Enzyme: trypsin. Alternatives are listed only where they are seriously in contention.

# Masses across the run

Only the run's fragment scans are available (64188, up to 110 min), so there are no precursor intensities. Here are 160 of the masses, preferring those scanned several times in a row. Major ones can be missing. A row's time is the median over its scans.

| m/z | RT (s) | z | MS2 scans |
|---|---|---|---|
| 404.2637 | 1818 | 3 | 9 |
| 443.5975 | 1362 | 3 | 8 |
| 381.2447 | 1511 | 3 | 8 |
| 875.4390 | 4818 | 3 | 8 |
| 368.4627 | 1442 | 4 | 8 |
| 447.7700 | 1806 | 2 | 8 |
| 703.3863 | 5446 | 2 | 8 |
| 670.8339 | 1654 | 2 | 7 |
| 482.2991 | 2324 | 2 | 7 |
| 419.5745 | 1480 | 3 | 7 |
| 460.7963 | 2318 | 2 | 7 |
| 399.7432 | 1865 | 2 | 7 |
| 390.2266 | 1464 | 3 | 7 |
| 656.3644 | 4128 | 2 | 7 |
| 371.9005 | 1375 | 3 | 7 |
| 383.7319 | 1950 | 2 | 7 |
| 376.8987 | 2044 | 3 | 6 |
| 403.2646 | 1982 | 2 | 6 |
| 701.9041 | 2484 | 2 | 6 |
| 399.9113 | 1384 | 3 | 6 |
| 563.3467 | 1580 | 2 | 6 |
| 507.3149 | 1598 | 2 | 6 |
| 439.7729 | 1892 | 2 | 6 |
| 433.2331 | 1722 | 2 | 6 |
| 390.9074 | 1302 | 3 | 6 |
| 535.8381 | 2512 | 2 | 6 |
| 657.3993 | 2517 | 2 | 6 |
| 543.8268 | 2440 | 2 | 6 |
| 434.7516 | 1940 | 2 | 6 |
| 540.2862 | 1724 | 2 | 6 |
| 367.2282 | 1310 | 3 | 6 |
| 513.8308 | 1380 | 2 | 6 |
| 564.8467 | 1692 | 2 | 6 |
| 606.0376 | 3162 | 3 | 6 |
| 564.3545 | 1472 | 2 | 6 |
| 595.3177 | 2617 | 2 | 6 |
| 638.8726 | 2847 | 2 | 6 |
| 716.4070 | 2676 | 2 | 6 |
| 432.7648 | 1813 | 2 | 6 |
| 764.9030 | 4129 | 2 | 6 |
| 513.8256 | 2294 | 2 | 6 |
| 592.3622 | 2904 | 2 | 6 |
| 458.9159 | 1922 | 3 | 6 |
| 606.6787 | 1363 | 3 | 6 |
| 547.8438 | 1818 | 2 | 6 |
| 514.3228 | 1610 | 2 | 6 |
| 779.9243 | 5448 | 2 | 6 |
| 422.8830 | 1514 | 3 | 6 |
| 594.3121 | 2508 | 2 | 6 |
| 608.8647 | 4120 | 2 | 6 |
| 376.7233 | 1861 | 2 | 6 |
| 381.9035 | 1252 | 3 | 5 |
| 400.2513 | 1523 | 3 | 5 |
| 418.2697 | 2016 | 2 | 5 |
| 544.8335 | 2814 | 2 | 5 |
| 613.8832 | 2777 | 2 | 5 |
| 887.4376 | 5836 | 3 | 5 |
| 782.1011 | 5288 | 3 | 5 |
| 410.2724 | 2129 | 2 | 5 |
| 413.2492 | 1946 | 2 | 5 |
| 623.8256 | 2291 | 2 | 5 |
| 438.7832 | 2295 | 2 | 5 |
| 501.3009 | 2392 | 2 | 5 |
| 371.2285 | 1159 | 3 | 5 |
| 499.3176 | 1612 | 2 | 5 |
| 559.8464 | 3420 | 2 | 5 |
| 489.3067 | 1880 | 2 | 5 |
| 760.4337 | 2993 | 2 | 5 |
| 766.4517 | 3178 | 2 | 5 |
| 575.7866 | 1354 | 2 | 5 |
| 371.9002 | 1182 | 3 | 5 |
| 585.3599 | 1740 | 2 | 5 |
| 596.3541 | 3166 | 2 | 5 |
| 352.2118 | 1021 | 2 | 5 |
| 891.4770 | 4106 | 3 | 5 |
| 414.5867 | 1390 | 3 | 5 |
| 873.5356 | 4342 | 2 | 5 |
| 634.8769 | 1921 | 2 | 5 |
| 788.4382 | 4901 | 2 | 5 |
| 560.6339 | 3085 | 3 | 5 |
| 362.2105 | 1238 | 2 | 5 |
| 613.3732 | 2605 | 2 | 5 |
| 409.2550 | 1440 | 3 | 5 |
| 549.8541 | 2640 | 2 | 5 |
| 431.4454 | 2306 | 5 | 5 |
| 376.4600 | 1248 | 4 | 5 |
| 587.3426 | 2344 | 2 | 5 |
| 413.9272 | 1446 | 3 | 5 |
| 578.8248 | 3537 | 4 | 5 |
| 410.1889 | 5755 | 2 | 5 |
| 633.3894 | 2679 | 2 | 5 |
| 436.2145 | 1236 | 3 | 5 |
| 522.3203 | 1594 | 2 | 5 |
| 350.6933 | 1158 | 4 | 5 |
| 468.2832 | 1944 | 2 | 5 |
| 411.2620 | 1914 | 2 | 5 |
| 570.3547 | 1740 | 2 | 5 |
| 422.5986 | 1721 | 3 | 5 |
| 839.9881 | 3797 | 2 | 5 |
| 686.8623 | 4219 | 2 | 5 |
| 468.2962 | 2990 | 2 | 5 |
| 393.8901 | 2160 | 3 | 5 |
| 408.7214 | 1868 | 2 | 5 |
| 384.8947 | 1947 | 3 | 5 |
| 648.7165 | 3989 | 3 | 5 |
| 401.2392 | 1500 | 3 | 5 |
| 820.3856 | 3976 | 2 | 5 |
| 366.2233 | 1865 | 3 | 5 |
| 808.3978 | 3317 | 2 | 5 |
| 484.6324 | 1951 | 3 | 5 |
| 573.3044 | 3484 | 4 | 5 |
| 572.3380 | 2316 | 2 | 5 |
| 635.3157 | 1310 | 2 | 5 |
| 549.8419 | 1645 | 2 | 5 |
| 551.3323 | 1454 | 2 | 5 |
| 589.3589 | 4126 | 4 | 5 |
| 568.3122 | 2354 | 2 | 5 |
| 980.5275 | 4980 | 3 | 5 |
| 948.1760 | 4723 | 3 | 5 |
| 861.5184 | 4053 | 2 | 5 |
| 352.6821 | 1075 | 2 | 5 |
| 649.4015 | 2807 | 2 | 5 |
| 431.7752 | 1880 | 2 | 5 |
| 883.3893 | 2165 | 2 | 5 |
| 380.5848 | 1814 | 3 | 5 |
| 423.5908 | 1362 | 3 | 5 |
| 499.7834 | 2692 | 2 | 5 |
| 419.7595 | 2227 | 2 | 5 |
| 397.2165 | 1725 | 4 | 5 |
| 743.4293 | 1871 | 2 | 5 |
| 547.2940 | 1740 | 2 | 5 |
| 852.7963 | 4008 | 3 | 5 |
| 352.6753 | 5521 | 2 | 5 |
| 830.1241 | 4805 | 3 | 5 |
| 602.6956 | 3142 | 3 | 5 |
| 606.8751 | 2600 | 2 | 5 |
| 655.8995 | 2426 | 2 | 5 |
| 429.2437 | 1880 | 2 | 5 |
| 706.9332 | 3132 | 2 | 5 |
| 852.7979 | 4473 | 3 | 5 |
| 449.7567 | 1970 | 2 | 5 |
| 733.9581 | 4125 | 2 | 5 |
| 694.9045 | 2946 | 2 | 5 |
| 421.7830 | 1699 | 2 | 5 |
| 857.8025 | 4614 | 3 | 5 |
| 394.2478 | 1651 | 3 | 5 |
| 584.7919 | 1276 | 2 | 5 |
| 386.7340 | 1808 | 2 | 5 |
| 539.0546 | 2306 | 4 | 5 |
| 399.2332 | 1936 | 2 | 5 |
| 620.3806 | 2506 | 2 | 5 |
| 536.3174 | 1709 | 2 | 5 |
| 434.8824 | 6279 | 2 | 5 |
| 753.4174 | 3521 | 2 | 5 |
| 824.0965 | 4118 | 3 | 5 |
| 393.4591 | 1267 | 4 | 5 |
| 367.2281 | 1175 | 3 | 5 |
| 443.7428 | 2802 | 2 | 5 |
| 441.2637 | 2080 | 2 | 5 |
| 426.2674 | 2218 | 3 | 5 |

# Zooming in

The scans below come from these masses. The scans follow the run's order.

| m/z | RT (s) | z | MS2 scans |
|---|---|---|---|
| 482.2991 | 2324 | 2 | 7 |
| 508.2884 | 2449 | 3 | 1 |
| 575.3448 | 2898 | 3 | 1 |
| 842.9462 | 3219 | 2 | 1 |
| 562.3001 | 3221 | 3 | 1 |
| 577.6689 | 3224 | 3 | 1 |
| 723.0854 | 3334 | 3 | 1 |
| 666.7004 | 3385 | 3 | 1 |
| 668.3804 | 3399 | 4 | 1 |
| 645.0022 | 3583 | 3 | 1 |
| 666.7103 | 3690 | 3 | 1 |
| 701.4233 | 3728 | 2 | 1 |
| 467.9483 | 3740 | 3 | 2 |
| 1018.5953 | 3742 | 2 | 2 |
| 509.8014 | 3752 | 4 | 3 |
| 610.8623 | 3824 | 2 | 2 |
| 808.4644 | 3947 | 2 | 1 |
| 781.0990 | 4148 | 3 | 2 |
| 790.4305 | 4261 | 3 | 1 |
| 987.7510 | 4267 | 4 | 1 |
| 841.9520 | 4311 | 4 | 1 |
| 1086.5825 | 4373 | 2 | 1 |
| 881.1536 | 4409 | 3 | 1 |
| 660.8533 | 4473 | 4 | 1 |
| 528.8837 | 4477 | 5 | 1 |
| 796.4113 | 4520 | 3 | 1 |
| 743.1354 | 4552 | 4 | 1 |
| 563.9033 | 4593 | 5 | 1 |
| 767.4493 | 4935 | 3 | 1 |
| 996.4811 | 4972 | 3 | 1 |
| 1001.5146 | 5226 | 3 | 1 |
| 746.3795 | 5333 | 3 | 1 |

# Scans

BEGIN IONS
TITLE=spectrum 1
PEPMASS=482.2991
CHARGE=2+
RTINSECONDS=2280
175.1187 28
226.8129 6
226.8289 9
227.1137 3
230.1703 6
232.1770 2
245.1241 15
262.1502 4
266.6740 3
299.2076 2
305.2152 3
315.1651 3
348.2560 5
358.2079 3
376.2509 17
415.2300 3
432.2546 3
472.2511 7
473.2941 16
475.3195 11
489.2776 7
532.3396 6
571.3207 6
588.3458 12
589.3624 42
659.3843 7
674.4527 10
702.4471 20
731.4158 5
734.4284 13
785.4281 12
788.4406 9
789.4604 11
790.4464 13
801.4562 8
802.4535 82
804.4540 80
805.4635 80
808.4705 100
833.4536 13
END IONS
Call: (tmtpro)-AVGGLSR
Confidence in the match: almost certain
Peak identities:
  175.1187 y1
  245.1241 y2-NH3
  262.1502 y2
  305.2152 whole tag
  315.1651 int(GGLS)
  348.2560 a1
  358.2079 y3-NH3
  376.2509 b1
  415.2300 y4-NH3
  432.2546 y4
  472.2511 y5-NH3
  473.2941 prec-H2O(2+)
  475.3195 b2
  489.2776 y5
  532.3396 b3
  571.3207 y6-NH3
  588.3458 y6
  589.3624 b4
  674.4527 a5
  702.4471 b5

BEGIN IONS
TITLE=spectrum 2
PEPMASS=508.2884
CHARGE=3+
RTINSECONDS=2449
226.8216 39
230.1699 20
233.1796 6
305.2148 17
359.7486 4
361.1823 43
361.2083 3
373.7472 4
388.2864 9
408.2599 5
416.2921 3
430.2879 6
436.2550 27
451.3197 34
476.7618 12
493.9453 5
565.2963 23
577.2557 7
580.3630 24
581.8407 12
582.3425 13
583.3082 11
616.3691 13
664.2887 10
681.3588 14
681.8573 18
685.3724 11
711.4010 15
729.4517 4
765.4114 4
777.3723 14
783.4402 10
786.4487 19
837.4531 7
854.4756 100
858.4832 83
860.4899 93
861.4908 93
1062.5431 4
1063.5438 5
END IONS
Call: (tmtpro)-RATILSTDGER
Confidence in the match: highly likely
Peak identities:
  305.2148 whole tag
  361.1823 y3
  373.7472 b4(2+)
  430.2879 b5(2+)
  577.2557 y5
  581.8407 b8(2+)
  582.3425 b8(2+) M+1
  616.3691 b3-NH3
  664.2887 y6
  729.4517 b4-NH3
  777.3723 y7
  1062.5431 y10
  1063.5438 y10 M+1

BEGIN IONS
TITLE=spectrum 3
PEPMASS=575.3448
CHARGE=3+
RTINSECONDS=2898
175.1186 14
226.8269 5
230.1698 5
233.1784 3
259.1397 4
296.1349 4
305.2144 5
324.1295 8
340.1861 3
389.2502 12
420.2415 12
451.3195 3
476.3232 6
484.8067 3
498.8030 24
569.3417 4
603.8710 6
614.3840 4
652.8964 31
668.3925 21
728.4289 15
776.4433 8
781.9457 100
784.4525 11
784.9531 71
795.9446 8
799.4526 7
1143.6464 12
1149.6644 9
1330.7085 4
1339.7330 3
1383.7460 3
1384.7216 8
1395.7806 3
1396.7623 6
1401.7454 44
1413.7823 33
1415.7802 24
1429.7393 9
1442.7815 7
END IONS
Call: (tmtpro)-DGSK(tmtpro)PIEITR
Confidence in the match: almost certain
Peak identities:
  175.1186 y1
  259.1397 y2-NH3
  305.2144 whole tag
  340.1861 int(PIE)
  389.2502 y3
  420.2415 b1
  498.8030 b4(2+)
  569.3417 prec-H2O(3+)
  603.8710 b6(2+)
  652.8964 y9(2+)
  668.3925 b7(2+)
  728.4289 y6

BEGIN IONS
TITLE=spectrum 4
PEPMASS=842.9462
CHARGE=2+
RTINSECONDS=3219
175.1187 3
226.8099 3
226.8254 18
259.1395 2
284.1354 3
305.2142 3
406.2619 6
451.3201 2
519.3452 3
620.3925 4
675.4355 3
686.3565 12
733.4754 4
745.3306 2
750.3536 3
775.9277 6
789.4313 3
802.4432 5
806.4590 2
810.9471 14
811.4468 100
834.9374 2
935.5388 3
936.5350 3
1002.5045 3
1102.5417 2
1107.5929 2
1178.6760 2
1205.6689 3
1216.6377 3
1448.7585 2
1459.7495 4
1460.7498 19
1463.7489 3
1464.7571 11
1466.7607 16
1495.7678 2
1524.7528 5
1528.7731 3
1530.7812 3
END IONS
Call: (tmtpro)-TLTISDNGVGM(ox)TR
Confidence in the match: highly likely
Peak identities:
  175.1187 y1
  259.1395 y2-NH3
  305.2142 whole tag
  406.2619 b1
  519.3452 b2
  620.3925 b3
  686.3565 y7-CH4SO
  733.4754 b4
  750.3536 y7
  810.9471 prec-CH4SO(2+)
  935.5388 b6
  936.5350 b6 M+1
  1102.5417 y11-CH4SO
  1205.6689 b9

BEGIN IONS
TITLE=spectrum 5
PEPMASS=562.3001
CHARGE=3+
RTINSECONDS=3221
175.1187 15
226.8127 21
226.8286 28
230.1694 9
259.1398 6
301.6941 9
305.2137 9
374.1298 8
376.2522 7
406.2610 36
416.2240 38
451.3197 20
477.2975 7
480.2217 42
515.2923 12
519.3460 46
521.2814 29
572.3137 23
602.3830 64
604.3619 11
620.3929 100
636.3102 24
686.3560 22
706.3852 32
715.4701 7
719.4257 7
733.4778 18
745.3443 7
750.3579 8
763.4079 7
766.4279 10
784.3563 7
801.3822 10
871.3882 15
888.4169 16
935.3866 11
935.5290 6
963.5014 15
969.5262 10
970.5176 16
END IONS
The same neutral mass as scan 4, at another charge and at about the same time. The peaks in common include that scan's b1, b2, b3, b4, b6, y1 and y7.
Call: (tmtpro)-TLTISDNGVGM(ox)TR
Confidence in the match: almost certain
Peak identities:
  175.1187 y1
  259.1398 y2-NH3
  305.2137 whole tag
  374.1298 int(SDNG)
  406.2610 b1
  416.2240 y4-CH4SO
  480.2217 y4
  515.2923 y5-CH4SO
  519.3460 b2
  572.3137 y6-CH4SO
  602.3830 b3-H2O
  620.3929 b3
  636.3102 y6
  686.3560 y7-CH4SO
  715.4701 b4-H2O
  733.4778 b4
  750.3579 y7
  801.3822 y8-CH4SO
  888.4169 y9-CH4SO
  935.3866 y9-NH3
  935.5290 b6

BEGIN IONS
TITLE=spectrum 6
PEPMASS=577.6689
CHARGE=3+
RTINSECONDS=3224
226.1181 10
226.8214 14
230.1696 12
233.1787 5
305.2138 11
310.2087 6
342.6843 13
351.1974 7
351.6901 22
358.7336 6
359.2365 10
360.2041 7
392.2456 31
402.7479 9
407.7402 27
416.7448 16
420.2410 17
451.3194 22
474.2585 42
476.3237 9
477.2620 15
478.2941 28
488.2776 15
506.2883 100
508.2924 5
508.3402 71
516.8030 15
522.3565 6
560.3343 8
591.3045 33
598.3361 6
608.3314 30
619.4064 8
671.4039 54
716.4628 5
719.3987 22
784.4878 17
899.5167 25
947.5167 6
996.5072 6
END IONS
Call: DGNK(tmtpro)LDLYGK(tmtpro)
Confidence in the match: almost certain
Peak identities:
  305.2138 whole tag
  351.1974 b4-H2O(2+)
  351.6901 b4-NH3(2+)
  360.2041 b4(2+)
  407.7402 b5-H2O(2+)
  416.7448 b5(2+)
  451.3194 y1
  474.2585 b6(2+)
  508.3402 y2
  671.4039 y3
  719.3987 b4
  784.4878 y4
  899.5167 y5
  947.5167 b6

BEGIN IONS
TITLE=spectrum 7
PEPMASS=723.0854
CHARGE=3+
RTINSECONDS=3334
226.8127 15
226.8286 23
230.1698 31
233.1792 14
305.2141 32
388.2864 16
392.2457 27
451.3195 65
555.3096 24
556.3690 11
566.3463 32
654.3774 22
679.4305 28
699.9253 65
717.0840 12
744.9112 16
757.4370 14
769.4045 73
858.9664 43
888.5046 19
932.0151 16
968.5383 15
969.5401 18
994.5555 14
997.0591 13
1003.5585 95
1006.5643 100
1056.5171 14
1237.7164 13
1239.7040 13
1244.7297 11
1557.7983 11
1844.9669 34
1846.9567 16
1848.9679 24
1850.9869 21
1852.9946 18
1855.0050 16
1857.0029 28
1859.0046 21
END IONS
Call: (tmtpro)-SYVDGTEK(tmtpro)LDK(tmtpro)
Confidence in the match: almost certain
Peak identities:
  305.2141 whole tag
  392.2457 b1
  451.3195 y1
  555.3096 b2
  556.3690 y4(2+)
  566.3463 y2
  654.3774 b3
  679.4305 y3
  699.9253 y7(2+)
  717.0840 prec-H2O(3+)
  744.9112 b8(2+)
  757.4370 y8(2+)
  769.4045 b4
  858.9664 b10(2+)
  888.5046 y10(2+)
  1056.5171 b7

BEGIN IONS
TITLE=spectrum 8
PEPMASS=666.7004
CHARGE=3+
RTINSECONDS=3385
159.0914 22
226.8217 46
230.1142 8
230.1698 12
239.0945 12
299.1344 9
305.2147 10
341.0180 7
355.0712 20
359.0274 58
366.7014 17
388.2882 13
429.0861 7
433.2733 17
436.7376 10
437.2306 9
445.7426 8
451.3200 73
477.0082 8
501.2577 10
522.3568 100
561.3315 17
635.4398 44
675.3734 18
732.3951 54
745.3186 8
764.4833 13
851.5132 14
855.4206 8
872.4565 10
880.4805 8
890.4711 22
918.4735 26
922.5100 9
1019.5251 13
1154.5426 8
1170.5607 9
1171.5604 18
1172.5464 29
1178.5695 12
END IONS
Call: (tmtpro)-QQNGWTQSELAK(tmtpro)
Confidence in the match: almost certain
Peak identities:
  159.0914 immonium W
  230.1142 int(TQ)
  305.2147 whole tag
  433.2733 b1
  451.3200 y1
  522.3568 y2
  561.3315 b2
  635.4398 y3
  675.3734 b3
  732.3951 b4
  764.4833 y4
  851.5132 y5
  918.4735 b5
  1019.5251 b6

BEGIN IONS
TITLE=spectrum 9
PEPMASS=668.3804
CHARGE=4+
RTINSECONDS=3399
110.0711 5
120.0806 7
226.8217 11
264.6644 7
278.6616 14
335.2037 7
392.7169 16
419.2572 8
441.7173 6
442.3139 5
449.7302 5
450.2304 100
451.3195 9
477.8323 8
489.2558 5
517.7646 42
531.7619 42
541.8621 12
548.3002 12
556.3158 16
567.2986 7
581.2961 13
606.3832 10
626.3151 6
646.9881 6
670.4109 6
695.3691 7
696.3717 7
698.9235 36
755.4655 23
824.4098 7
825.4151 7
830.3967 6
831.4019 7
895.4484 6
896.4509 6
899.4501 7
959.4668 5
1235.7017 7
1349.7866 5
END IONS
Call: (tmtpro)-NHLDDYVIGQEQAK(tmtpro)K(tmtpro)
Confidence in the match: almost certain
Peak identities:
  110.0711 immonium H
  278.6616 b2(2+)
  335.2037 b3(2+)
  392.7169 b4(2+)
  419.2572 b1
  441.7173 b5-NH3(2+)
  442.3139 y2(2+)
  450.2304 b5(2+)
  451.3195 y1
  477.8323 y3(2+)
  531.7619 b6(2+)
  541.8621 y4(2+)
  556.3158 b2
  581.2961 b7(2+)
  606.3832 y5(2+)
  670.4109 y6(2+)
  698.9235 y7(2+)
  755.4655 y8(2+)
  899.4501 b5
Apparently also in the isolation window: (tmtpro)-ENFEAM(ox)QGFHAGWR (3+), giving y4 489.2558, b2 548.3002, y5 626.3151, b3 695.3691, b4 824.4098, b5 895.4484

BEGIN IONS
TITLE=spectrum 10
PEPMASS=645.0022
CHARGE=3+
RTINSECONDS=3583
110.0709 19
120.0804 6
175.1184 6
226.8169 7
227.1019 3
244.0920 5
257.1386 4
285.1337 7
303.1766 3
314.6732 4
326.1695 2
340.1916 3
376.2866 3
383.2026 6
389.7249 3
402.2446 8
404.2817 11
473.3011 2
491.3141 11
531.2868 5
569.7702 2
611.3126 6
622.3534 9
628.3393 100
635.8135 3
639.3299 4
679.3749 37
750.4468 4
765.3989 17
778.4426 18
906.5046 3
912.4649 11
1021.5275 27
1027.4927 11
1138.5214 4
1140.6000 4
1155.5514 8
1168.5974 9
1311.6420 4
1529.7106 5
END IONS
Call: (tmtpro)-VSMGVQDFHPEVQR
Confidence in the match: almost certain
Peak identities:
  110.0709 immonium H
  120.0804 immonium F
  175.1184 y1
  227.1019 int(PE)
  244.0920 int(QD)
  257.1386 y4-H2O(2+)
  285.1337 int(FH)
  303.1766 y2
  314.6732 y5(2+)
  326.1695 int(PEV)
  376.2866 a1
  383.2026 y6(2+)
  402.2446 y3
  404.2817 b1
  473.3011 b2-H2O
  491.3141 b2
  531.2868 y4
  569.7702 y9-NH3(2+)
  611.3126 y5-NH3
  622.3534 b3
  628.3393 y5
  639.3299 prec-NH3(3+)
  679.3749 b4
  750.4468 a5
  765.3989 y6
  778.4426 b5
  906.5046 b6
  912.4649 y7
  1021.5275 b7
  1027.4927 y8
  1138.5214 y9-NH3
  1140.6000 a8
  1155.5514 y9
  1168.5974 b8
  1311.6420 y11
  1529.7106 y13

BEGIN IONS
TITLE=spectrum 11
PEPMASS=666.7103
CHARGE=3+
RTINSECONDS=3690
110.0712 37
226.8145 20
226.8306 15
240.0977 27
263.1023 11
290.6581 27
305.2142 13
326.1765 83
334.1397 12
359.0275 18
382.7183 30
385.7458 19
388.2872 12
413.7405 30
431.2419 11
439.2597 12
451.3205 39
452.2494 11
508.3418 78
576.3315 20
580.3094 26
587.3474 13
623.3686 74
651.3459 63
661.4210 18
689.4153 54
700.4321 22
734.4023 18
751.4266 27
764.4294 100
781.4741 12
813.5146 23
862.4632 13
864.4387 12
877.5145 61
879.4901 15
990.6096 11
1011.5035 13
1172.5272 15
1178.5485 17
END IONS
Call: (tmtpro)-M(ox)QALLLEQQDGK(tmtpro)
Confidence in the match: more likely than not
Not ruled out: (tmtpro)-M(ox)QALILEQQDGK(tmtpro) (less likely)
The I/L forms fit the peaks equally well.
Peak identities (top candidate):
  305.2142 whole tag
  431.2419 y5-H2O(2+)
  451.3205 y1
  452.2494 b1
  508.3418 y2
  580.3094 b2
  587.3474 b3-CH4SO
  623.3686 y3
  651.3459 b3
  700.4321 b4-CH4SO
  734.4023 y4-NH3
  751.4266 y4
  764.4294 b4
  813.5146 b5-CH4SO
  862.4632 y5-NH3
  877.5145 b5
  879.4901 y5

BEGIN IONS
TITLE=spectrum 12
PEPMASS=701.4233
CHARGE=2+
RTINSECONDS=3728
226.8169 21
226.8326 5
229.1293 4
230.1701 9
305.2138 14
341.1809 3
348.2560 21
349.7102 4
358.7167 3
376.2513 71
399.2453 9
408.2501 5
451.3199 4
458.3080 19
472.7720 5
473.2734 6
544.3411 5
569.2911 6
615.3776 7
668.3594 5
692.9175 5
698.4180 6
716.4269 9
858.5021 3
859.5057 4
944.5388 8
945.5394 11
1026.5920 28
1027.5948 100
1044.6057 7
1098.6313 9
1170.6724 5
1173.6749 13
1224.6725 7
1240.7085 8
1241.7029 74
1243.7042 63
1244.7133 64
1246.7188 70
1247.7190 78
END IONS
Call: (tmtpro)-APAATVEVLAR
Confidence in the match: almost certain
Peak identities:
  229.1293 y2-NH3
  305.2138 whole tag
  341.1809 int(PAAT)
  348.2560 a1
  376.2513 b1
  458.3080 y4
  544.3411 b3
  569.2911 int(PAATVE)
  615.3776 b4
  698.4180 b5-H2O
  716.4269 b5
  858.5021 y8
  944.5388 b7
  1026.5920 y10

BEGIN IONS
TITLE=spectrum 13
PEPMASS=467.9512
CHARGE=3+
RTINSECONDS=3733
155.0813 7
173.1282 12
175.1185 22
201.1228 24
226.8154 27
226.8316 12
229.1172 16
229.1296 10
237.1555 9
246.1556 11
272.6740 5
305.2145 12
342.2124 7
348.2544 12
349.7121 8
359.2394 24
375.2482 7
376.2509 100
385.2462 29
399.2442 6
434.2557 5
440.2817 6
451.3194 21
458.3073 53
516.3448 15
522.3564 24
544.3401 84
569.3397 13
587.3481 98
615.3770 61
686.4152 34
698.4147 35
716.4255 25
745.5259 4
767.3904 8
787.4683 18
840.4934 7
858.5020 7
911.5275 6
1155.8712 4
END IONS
Same neutral mass as scan 12, at another charge and at about the same time. The peaks in common include that scan's b1, b3, b4, b5, y4 and y8.
Call: (tmtpro)-APAATVEVLAR
Confidence in the match: almost certain
Peak identities:
  173.1282 int(TV-CO)
  175.1185 y1
  201.1228 int(TV)
  229.1172 int(VE)
  229.1296 y2-NH3
  246.1556 y2
  305.2145 whole tag
  342.2124 y3-NH3
  348.2544 a1
  359.2394 y3
  376.2509 b1
  458.3073 y4
  516.3448 a3
  544.3401 b3
  569.3397 y5-H2O
  587.3481 y5
  615.3770 b4
  686.4152 y6
  698.4147 b5-H2O
  716.4255 b5
  787.4683 y7
  840.4934 y8-H2O
  858.5020 y8
  911.5275 y9-H2O

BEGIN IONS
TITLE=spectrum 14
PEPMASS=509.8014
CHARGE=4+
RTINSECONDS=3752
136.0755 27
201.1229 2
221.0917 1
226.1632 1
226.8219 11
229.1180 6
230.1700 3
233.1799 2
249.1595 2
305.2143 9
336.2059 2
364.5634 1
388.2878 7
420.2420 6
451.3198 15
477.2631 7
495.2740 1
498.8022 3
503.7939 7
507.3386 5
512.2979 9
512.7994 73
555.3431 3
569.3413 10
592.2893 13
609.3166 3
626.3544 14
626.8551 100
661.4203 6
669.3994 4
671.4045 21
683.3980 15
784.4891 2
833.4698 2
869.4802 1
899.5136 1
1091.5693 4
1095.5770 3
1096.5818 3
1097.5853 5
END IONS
Relative to scan 6, this peptide measures about 305.19 Da heavier. Recurring here: that scan's y1, y3, y4 and y5. Shifted by that mass, divided by the ion's charge: that scan's b4(2+) to 512.7994, b5(2+) to 569.3413, b6(2+) to 626.8551.
Call: (tmtpro)-DGN(deam)K(tmtpro)LDLYGK(tmtpro)
Confidence in the match: almost certain
Peak identities:
  136.0755 immonium Y
  201.1229 int(LD-CO)
  221.0917 int(YG)
  226.1632 y1(2+)
  229.1180 int(LD)
  305.2143 whole tag
  336.2059 y3(2+)
  420.2420 b1
  451.3198 y1
  477.2631 b2
  503.7939 b4-H2O(2+)
  512.7994 b4(2+)
  569.3413 b5(2+)
  592.2893 b3
  626.8551 b6(2+)
  661.4203 int(N(deam)K(tmtpro)L)
  671.4045 y3
  683.3980 b7(2+)
  784.4891 y4
  899.5136 y5

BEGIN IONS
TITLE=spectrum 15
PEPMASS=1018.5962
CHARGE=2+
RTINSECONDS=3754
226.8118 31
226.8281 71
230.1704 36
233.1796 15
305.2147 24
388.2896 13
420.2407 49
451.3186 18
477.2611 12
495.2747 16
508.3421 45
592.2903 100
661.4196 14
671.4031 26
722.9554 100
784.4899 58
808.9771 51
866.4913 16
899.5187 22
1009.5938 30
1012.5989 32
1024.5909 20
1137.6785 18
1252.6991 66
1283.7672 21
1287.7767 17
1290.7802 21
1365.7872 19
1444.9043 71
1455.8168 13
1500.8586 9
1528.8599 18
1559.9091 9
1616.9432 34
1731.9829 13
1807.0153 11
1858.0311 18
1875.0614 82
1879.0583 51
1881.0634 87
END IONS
The same neutral mass as scan 14, at another charge and at about the same time. Shared peaks include that scan's b1, b2, b3, y1, y3, y4 and y5.
Call: (tmtpro)-DGN(deam)K(tmtpro)LDLYGK(tmtpro)
Confidence in the match: almost certain
Peak identities:
  305.2147 whole tag
  420.2407 b1
  451.3186 y1
  477.2611 b2
  508.3421 y2
  592.2903 b3
  661.4196 int(N(deam)K(tmtpro)L)
  671.4031 y3
  722.9554 y7(2+)
  784.4899 y4
  808.9771 y9(2+)
  899.5187 y5
  1009.5938 prec-H2O(2+)
  1012.5989 y6
  1024.5909 b4
  1137.6785 b5
  1252.6991 b6
  1365.7872 b7
  1444.9043 y7
  1500.8586 a8
  1528.8599 b8
  1559.9091 y8
  1616.9432 y9

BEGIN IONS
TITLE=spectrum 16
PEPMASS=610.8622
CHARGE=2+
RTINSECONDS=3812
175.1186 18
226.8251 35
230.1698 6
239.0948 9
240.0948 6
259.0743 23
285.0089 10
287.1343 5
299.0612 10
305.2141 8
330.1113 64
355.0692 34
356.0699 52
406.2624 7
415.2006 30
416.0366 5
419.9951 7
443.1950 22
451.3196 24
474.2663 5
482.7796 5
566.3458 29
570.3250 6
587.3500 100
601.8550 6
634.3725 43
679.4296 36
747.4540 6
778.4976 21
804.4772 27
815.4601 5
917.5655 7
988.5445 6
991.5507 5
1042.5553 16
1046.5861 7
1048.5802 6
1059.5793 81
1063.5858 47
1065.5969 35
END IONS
Call: (tmtpro)-TIDLGLER
Confidence in the match: almost certain
Peak identities:
  175.1186 y1
  287.1343 y2-NH3
  305.2141 whole tag
  406.2624 b1
  474.2663 y4
  570.3250 y5-NH3
  587.3500 y5
  601.8550 prec-H2O(2+)
  634.3725 b3
  747.4540 b4
  804.4772 b5
  815.4601 y7
  917.5655 b6

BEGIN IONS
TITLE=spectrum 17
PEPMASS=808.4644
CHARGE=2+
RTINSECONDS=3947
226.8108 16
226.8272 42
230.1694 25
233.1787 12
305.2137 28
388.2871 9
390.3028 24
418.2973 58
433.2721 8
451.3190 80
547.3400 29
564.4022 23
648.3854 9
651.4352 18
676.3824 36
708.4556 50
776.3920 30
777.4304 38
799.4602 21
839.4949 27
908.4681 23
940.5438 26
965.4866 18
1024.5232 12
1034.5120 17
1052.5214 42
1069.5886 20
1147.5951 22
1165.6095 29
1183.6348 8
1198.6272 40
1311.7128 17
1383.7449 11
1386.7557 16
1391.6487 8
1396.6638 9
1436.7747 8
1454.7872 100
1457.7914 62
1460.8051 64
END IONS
Call: (tmtpro)-IEETMGSIK(tmtpro)
Confidence in the match: almost certain
Peak identities:
  305.2137 whole tag
  390.3028 a1
  418.2973 b1
  451.3190 y1
  547.3400 b2
  564.4022 y2
  648.3854 a3
  651.4352 y3
  676.3824 b3
  708.4556 y4
  777.4304 b4
  799.4602 prec-H2O(2+)
  839.4949 y5
  908.4681 b5
  940.5438 y6
  965.4866 b6
  1024.5232 a7
  1034.5120 b7-H2O
  1052.5214 b7
  1069.5886 y7
  1147.5951 b8-H2O
  1165.6095 b8
  1198.6272 y8

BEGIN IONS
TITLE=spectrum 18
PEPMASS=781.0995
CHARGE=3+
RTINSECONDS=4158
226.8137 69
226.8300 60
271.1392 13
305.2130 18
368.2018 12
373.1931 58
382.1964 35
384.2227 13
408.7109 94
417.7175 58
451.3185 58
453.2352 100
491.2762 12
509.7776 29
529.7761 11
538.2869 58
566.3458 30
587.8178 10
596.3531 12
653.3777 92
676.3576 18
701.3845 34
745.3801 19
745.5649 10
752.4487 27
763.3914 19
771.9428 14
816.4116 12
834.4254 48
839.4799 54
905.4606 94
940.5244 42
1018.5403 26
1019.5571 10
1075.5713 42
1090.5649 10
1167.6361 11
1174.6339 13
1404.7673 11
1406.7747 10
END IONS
Call: (tmtpro)-ADANSAALGVNLTSVSDK(tmtpro)
Confidence in the match: almost certain
Peak identities:
  271.1392 int(GVN)
  305.2130 whole tag
  384.2227 int(LGVN)
  451.3185 y1
  491.2762 b2
  566.3458 y2
  653.3777 y3
  676.3576 b4
  745.3801 b5-H2O
  752.4487 y4
  763.3914 b5
  816.4116 b6-H2O
  834.4254 b6
  839.4799 y5
  905.4606 b7
  940.5244 y6
  1018.5403 b8
  1075.5713 b9
  1174.6339 b10

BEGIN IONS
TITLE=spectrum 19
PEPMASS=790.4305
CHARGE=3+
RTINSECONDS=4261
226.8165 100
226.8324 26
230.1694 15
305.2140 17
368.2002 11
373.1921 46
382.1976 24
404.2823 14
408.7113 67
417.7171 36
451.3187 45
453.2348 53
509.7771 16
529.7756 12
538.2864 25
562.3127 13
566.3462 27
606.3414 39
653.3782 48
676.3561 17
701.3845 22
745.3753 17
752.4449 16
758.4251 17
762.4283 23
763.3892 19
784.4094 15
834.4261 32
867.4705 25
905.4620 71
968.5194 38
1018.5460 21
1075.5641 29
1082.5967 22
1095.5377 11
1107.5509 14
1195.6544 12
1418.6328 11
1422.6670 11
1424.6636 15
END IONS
Against scan 18, this peptide measures about 27.99 Da heavier. The peaks in common include that scan's b6, b7, b8, b9, y1, y2, y3 and y4. Moved by the same mass: that scan's y5 to 867.4705, y6 to 968.5194.
Call: (tmtpro)-ADANSAALGVNLTS(fo)VSDK(tmtpro)
Confidence in the match: highly likely
Peak identities:
  305.2140 whole tag
  451.3187 y1
  562.3127 b3
  566.3462 y2
  653.3782 y3
  676.3561 b4
  745.3753 b5-H2O
  752.4449 y4
  763.3892 b5
  834.4261 b6
  867.4705 y5
  905.4620 b7
  968.5194 y6
  1018.5460 b8
  1075.5641 b9
  1195.6544 y8

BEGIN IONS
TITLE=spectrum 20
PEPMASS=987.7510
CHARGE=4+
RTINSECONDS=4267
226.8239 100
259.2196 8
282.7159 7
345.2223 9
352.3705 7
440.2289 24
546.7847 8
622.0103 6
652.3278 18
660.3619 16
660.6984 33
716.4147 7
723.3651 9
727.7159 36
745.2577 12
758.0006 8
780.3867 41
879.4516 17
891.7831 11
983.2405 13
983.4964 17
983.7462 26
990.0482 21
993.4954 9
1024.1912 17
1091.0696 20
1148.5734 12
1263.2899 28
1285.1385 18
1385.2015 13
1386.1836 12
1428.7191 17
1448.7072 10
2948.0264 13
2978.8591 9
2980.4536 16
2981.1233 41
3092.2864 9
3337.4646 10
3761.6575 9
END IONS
Call: (tmtpro)-TMDAGVNVSSLSWDSDK(tmtpro)RDQTETATLGEAVR
Confidence in the match: highly likely
Peak identities:
  345.2223 y3
  652.3278 b3
  660.3619 y15(3+)
  660.6984 y15(3+) M+1
  723.3651 b4
  727.7159 y17(3+)
  780.3867 b5
  879.4516 b6
  891.7831 b19(3+)
  983.2405 prec-H2O(4+)
  983.4964 prec-NH3(4+)
  983.7462 prec-NH3(4+) M+1
  990.0482 y15(2+)
  993.4954 b7
  1091.0696 y17(2+)
  1148.5734 y18(2+)
  1285.1385 y20(2+)
  1385.2015 y22(2+)
  1428.7191 y23(2+)

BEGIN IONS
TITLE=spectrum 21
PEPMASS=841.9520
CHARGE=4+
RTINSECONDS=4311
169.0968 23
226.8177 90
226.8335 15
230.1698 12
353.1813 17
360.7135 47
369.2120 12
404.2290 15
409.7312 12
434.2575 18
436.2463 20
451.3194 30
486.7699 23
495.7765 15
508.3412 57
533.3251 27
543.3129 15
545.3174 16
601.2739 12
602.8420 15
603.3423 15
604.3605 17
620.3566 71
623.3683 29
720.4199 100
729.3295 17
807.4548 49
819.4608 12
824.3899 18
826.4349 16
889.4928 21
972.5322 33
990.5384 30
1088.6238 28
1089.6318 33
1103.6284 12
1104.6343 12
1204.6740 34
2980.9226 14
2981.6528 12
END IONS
Call: (tmtpro)-EVSPTATITPQNNFQSVSAPAISPDGK(tmtpro)
Confidence in the match: almost certain
Peak identities:
  169.0968 int(AP)
  360.7135 y4(2+)
  369.2120 int(PAIS)
  404.2290 y5(2+)
  434.2575 b1
  451.3194 y1
  508.3412 y2
  533.3251 b2
  601.2739 int(PQNNF)
  620.3566 b3
  623.3683 y3
  720.4199 y4
  729.3295 int(PQNNFQ)
  807.4548 y5
  889.4928 b6
  972.5322 b7-H2O
  990.5384 b7
  1088.6238 y8
  1089.6318 y8 M+1
  1103.6284 b8
  1104.6343 b8 M+1
  1204.6740 b9

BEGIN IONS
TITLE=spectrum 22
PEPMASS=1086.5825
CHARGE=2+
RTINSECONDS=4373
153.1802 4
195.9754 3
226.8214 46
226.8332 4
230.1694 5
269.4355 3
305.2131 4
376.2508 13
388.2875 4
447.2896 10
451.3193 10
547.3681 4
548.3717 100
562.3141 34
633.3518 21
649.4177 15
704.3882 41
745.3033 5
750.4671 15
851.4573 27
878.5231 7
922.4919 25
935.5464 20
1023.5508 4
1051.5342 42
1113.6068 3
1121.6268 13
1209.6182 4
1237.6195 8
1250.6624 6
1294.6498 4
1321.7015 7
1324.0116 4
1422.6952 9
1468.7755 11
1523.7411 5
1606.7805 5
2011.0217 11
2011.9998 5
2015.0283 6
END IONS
Call: (tmtpro)-AADAAFAEWGQTTPK(tmtpro)
Confidence in the match: almost certain
Peak identities:
  305.2131 whole tag
  376.2508 b1
  447.2896 b2
  451.3193 y1
  548.3717 y2
  562.3141 b3
  633.3518 b4
  649.4177 y3
  704.3882 b5
  750.4671 y4
  851.4573 b6
  878.5231 y5
  922.4919 b7
  935.5464 y6
  1051.5342 b8
  1121.6268 y7
  1209.6182 a9
  1237.6195 b9
  1250.6624 y8
  1321.7015 y9
  1422.6952 b11
  1468.7755 y10
  1523.7411 b12
  1606.7805 b13-H2O

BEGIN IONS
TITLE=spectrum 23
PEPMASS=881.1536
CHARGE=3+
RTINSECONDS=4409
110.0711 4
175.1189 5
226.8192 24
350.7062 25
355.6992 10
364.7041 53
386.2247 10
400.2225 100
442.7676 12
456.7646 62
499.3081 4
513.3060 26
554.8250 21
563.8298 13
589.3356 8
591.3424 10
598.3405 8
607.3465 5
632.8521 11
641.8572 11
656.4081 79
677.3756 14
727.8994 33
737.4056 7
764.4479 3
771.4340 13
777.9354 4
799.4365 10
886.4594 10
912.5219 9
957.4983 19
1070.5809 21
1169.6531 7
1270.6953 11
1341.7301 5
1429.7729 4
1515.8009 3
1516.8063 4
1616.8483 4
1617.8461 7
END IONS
Call: (tmtpro)-AQSHAILTSSATVLADDPALTVR
Confidence in the match: almost certain
Peak identities:
  110.0711 immonium H
  175.1189 y1
  355.6992 b4-H2O(2+)
  364.7041 b4(2+)
  386.2247 y7(2+)
  400.2225 b5(2+)
  456.7646 b6(2+)
  513.3060 b7(2+)
  554.8250 b8-H2O(2+)
  563.8298 b8(2+)
  591.3424 b3
  598.3405 b9-H2O(2+)
  607.3465 b9(2+)
  641.8572 b10-H2O(2+)
  656.4081 y6
  677.3756 b11-H2O(2+)
  727.8994 b12-H2O(2+)
  771.4340 y7
  799.4365 b5
  886.4594 y8
  912.5219 b6
  957.4983 y9
  1070.5809 y10
  1169.6531 y11
  1270.6953 y12
  1341.7301 y13
  1515.8009 y15
  1516.8063 y15 M+1
  1616.8483 y16
  1617.8461 y16 M+1

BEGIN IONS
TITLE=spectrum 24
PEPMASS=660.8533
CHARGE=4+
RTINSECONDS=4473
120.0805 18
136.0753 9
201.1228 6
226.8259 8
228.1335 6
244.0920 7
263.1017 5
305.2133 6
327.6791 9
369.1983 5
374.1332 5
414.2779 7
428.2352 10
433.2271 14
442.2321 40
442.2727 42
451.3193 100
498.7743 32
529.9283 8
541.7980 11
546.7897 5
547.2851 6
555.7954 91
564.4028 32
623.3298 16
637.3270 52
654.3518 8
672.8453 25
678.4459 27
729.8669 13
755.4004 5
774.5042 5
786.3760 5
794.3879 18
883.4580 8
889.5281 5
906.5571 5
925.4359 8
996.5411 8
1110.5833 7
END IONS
Call: (tmtpro)-HPDTQLNYANEFDLNIK(tmtpro)
Confidence in the match: almost certain
Peak identities:
  120.0805 immonium F
  136.0753 immonium Y
  228.1335 int(LN)
  244.0920 int(NE)
  263.1017 int(FD)
  305.2133 whole tag
  327.6791 b3(2+)
  369.1983 b4-H2O(2+)
  414.2779 a1
  433.2271 b5-H2O(2+)
  442.2321 b5(2+)
  442.2727 b1
  451.3193 y1
  498.7743 b6(2+)
  546.7897 b7-H2O(2+)
  547.2851 b7-NH3(2+)
  555.7954 b7(2+)
  564.4028 y2
  637.3270 b8(2+)
  654.3518 b3
  672.8453 b9(2+)
  678.4459 y3
  729.8669 b10(2+)
  755.4004 b4
  774.5042 y4-NH3
  794.3879 b11(2+)
  883.4580 b5
  889.5281 y5-NH3
  906.5571 y5
  925.4359 b13(2+)
  996.5411 b6
  1110.5833 b7

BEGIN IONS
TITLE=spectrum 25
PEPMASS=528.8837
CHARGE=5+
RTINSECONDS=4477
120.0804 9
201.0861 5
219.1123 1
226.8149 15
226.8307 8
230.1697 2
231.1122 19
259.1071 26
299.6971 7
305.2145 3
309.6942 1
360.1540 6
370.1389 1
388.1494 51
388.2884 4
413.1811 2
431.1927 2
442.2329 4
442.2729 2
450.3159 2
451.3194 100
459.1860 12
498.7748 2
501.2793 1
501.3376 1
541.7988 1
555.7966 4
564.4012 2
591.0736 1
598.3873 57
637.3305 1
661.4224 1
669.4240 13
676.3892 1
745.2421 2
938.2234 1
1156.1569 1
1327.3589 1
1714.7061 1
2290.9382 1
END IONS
Same neutral mass as scan 24, at another charge and at about the same time. The peaks in common include scan 24's b1, b5(2+), b6(2+), b7(2+), b8(2+), y1 and y2.
Call: (tmtpro)-HPDTQLNYANEFDLNIK(tmtpro)
Confidence in the match: highly likely
Peak identities:
  120.0804 immonium F
  305.2145 whole tag
  442.2329 b5(2+)
  442.2729 b1
  451.3194 y1
  498.7748 b6(2+)
  555.7966 b7(2+)
  564.4012 y2
  637.3305 b8(2+)
  661.4224 y3-NH3

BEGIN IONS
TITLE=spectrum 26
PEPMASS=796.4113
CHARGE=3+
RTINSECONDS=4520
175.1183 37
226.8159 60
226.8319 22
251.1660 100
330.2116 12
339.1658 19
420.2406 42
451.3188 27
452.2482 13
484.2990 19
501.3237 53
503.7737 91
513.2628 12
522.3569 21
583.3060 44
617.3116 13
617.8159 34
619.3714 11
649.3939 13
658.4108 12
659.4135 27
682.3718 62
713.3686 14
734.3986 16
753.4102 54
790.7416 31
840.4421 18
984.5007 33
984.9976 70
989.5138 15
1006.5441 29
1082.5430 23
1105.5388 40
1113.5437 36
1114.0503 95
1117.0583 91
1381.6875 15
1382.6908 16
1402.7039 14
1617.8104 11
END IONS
Call: (tmtpro)-DYVASQGGLADYINDIGRR
Confidence in the match: almost certain
Peak identities:
  175.1183 y1
  251.1660 y4(2+)
  420.2406 b1
  484.2990 y4-NH3
  501.3237 y4
  503.7737 y8(2+)
  583.3060 b2
  682.3718 b3
  713.3686 y6-NH3
  753.4102 b4
  790.7416 prec-NH3(3+)
  840.4421 b5
  984.5007 y18(2+)
  984.9976 y18(2+) M+1
  989.5138 y8-NH3
  1006.5441 y8
  1082.5430 b8
  1381.6875 b11
  1382.6908 b11 M+1
  1402.7039 y13-NH3
  1617.8104 y15-NH3

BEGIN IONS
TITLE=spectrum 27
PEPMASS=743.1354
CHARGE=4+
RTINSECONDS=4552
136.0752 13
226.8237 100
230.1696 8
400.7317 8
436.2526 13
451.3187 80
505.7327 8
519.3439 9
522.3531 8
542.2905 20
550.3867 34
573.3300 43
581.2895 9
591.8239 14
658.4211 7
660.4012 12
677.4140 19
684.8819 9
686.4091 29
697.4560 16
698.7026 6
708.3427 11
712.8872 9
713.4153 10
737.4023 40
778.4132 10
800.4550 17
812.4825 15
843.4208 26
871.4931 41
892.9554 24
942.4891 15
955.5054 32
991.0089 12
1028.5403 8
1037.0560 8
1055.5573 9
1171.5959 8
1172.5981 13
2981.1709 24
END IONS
Call: (tmtpro)-TISAYDMVVSDDIYGK(tmtpro)EQNGR
Confidence in the match: highly likely
Peak identities:
  136.0752 immonium Y
  519.3439 b2
  677.4140 b4
  684.8819 y9(2+)
  843.4208 y12(2+)
  892.9554 y13(2+)
  942.4891 y14(2+)
  955.5054 b6

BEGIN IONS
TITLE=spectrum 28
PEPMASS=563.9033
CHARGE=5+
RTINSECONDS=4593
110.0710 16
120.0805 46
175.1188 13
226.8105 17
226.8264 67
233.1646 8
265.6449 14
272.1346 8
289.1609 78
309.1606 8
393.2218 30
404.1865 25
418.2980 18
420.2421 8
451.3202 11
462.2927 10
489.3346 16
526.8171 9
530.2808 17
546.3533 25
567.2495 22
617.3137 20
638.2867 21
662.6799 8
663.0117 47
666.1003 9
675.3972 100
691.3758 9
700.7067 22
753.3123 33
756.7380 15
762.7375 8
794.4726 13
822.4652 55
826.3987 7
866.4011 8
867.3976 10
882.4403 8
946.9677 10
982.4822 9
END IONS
Call: (tmtpro)-N(deam)K(tmtpro)AELDEYREELVSHFAR
Confidence in the match: almost certain
Peak identities:
  110.0710 immonium H
  120.0805 immonium F
  175.1188 y1
  265.6449 y4(2+)
  309.1606 y5(2+)
  393.2218 y3
  420.2421 b1
  462.2927 b3(2+)
  526.8171 b4(2+)
  530.2808 y4
  617.3137 y5
  663.0117 b11(3+)
  700.7067 b12(3+)
  762.7375 b14(3+)
  882.4403 y14(2+)
  946.9677 y15(2+)
  982.4822 y16(2+)

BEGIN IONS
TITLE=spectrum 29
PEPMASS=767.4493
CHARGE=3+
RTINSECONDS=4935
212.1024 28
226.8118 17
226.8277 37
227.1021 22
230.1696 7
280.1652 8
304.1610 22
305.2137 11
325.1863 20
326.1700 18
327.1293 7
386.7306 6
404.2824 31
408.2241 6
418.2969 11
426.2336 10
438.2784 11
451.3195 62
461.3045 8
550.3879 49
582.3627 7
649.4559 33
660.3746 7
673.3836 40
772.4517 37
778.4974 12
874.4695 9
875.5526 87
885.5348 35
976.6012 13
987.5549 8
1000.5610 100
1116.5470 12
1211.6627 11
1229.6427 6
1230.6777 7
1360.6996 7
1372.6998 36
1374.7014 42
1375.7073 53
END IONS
Call: (tmtpro)-VGPDVLDPNLTPEVVK(tmtpro)
Confidence in the match: almost certain
Peak identities:
  212.1024 int(PN)
  227.1021 int(PE)
  305.2137 whole tag
  325.1863 int(PNL)
  326.1700 int(LDP)
  327.1293 int(DPN)
  404.2824 b1
  426.2336 int(PNLT)
  438.2784 y5(2+)
  451.3195 y1
  461.3045 b2
  550.3879 y2
  649.4559 y3
  673.3836 b4
  772.4517 b5
  778.4974 y4
  875.5526 y5
  885.5348 b6
  976.6012 y6
  1000.5610 b7
  1211.6627 b9

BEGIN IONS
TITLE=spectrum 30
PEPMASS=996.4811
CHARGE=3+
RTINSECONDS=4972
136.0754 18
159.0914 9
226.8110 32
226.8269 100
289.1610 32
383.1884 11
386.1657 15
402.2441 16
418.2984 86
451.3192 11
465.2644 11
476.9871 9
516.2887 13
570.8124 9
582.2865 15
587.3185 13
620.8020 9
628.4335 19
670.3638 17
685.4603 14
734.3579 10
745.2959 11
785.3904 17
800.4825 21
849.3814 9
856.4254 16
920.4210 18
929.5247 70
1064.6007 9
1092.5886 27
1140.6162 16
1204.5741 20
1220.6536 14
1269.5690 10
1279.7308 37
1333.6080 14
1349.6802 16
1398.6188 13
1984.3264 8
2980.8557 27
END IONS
Call: (tmtpro)-LPLGDEYQEQLESNFADM(ox)ANIGGR
Confidence in the match: almost certain
Peak identities:
  136.0754 immonium Y
  289.1610 y3
  383.1884 int(PLGD)
  386.1657 int(QEQ)
  402.2441 y4
  418.2984 b1
  516.2887 y5
  587.3185 y6
  628.4335 b3
  670.3638 y7-CH4SO
  685.4603 b4
  734.3579 y7
  785.3904 y8-CH4SO
  800.4825 b5
  849.3814 y8
  856.4254 y9-CH4SO
  920.4210 y9
  929.5247 b6
  1092.5886 b7
  1204.5741 y12-CH4SO
  1220.6536 b8
  1333.6080 y13-CH4SO
  1349.6802 b9

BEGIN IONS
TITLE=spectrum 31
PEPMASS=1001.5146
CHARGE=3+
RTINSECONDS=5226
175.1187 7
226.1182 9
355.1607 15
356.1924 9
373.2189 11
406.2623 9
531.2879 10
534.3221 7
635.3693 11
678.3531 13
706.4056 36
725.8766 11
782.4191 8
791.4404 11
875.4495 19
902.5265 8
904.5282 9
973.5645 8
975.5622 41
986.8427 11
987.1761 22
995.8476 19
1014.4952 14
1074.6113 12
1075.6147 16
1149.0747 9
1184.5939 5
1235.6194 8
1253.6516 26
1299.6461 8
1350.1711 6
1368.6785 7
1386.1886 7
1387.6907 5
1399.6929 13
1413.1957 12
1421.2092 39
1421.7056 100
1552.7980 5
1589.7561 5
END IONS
Call: no peptide assigned

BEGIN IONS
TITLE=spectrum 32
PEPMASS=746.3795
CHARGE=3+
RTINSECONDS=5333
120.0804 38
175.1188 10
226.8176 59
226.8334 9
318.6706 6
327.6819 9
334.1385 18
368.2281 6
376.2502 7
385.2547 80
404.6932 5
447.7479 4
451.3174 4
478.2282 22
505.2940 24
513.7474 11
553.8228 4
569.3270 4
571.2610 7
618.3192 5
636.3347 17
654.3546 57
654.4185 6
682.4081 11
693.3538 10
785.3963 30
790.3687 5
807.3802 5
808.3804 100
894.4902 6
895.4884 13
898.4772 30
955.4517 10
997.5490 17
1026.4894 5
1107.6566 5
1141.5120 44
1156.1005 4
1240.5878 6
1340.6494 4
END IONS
Call: (tmtpro)-AEMGDFADVVLMPGDPLR
Confidence in the match: almost certain
Peak identities:
  120.0804 immonium F
  175.1188 y1
  327.6819 y6(2+)
  334.1385 int(DFA)
  368.2281 y3-NH3
  376.2502 b1
  385.2547 y3
  505.2940 b2
  618.3192 b3-H2O
  636.3347 b3
  654.3546 y6
  693.3538 b4
  785.3963 y7
  790.3687 b5-H2O
  808.3804 b5
  898.4772 y8
  955.4517 b6
  997.5490 y9
  1026.4894 b7
  1141.5120 b8
  1240.5878 b9

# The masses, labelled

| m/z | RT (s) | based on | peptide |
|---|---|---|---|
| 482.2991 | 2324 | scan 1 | (tmtpro)-AVGGLSR |
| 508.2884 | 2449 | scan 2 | (tmtpro)-RATILSTDGER |
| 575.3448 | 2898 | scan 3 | (tmtpro)-DGSK(tmtpro)PIEITR |
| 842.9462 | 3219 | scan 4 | (tmtpro)-TLTISDNGVGM(ox)TR |
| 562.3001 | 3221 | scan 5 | (tmtpro)-TLTISDNGVGM(ox)TR |
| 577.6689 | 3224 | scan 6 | DGNK(tmtpro)LDLYGK(tmtpro) |
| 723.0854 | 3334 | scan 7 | (tmtpro)-SYVDGTEK(tmtpro)LDK(tmtpro) |
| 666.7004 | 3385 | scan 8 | (tmtpro)-QQNGWTQSELAK(tmtpro) |
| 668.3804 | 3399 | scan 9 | (tmtpro)-NHLDDYVIGQEQAK(tmtpro)K(tmtpro) |
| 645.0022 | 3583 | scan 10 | (tmtpro)-VSMGVQDFHPEVQR |
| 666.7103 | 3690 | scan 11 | (tmtpro)-M(ox)QALLLEQQDGK(tmtpro) (I or L uncertain) |
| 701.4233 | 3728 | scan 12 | (tmtpro)-APAATVEVLAR |
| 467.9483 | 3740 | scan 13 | (tmtpro)-APAATVEVLAR |
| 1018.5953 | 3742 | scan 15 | (tmtpro)-DGN(deam)K(tmtpro)LDLYGK(tmtpro) |
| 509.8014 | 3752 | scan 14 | (tmtpro)-DGN(deam)K(tmtpro)LDLYGK(tmtpro) |
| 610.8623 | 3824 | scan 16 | (tmtpro)-TIDLGLER |
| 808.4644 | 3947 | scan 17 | (tmtpro)-IEETMGSIK(tmtpro) |
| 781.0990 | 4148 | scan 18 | (tmtpro)-ADANSAALGVNLTSVSDK(tmtpro) |
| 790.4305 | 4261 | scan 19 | (tmtpro)-ADANSAALGVNLTS(fo)VSDK(tmtpro) |
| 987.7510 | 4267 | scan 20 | (tmtpro)-TMDAGVNVSSLSWDSDK(tmtpro)RDQTETATLGEAVR |
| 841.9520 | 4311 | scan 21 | (tmtpro)-EVSPTATITPQNNFQSVSAPAISPDGK(tmtpro) |
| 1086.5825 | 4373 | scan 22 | (tmtpro)-AADAAFAEWGQTTPK(tmtpro) |
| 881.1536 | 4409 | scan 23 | (tmtpro)-AQSHAILTSSATVLADDPALTVR |
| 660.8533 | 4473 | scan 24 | (tmtpro)-HPDTQLNYANEFDLNIK(tmtpro) |
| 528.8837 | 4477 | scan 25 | (tmtpro)-HPDTQLNYANEFDLNIK(tmtpro) |
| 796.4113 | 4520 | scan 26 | (tmtpro)-DYVASQGGLADYINDIGRR |
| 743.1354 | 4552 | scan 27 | (tmtpro)-TISAYDMVVSDDIYGK(tmtpro)EQNGR |
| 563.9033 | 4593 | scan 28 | (tmtpro)-N(deam)K(tmtpro)AELDEYREELVSHFAR |
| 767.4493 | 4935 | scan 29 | (tmtpro)-VGPDVLDPNLTPEVVK(tmtpro) |
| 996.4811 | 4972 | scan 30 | (tmtpro)-LPLGDEYQEQLESNFADM(ox)ANIGGR |
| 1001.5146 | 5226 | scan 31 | unassigned |
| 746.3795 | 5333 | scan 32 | (tmtpro)-AEMGDFADVVLMPGDPLR |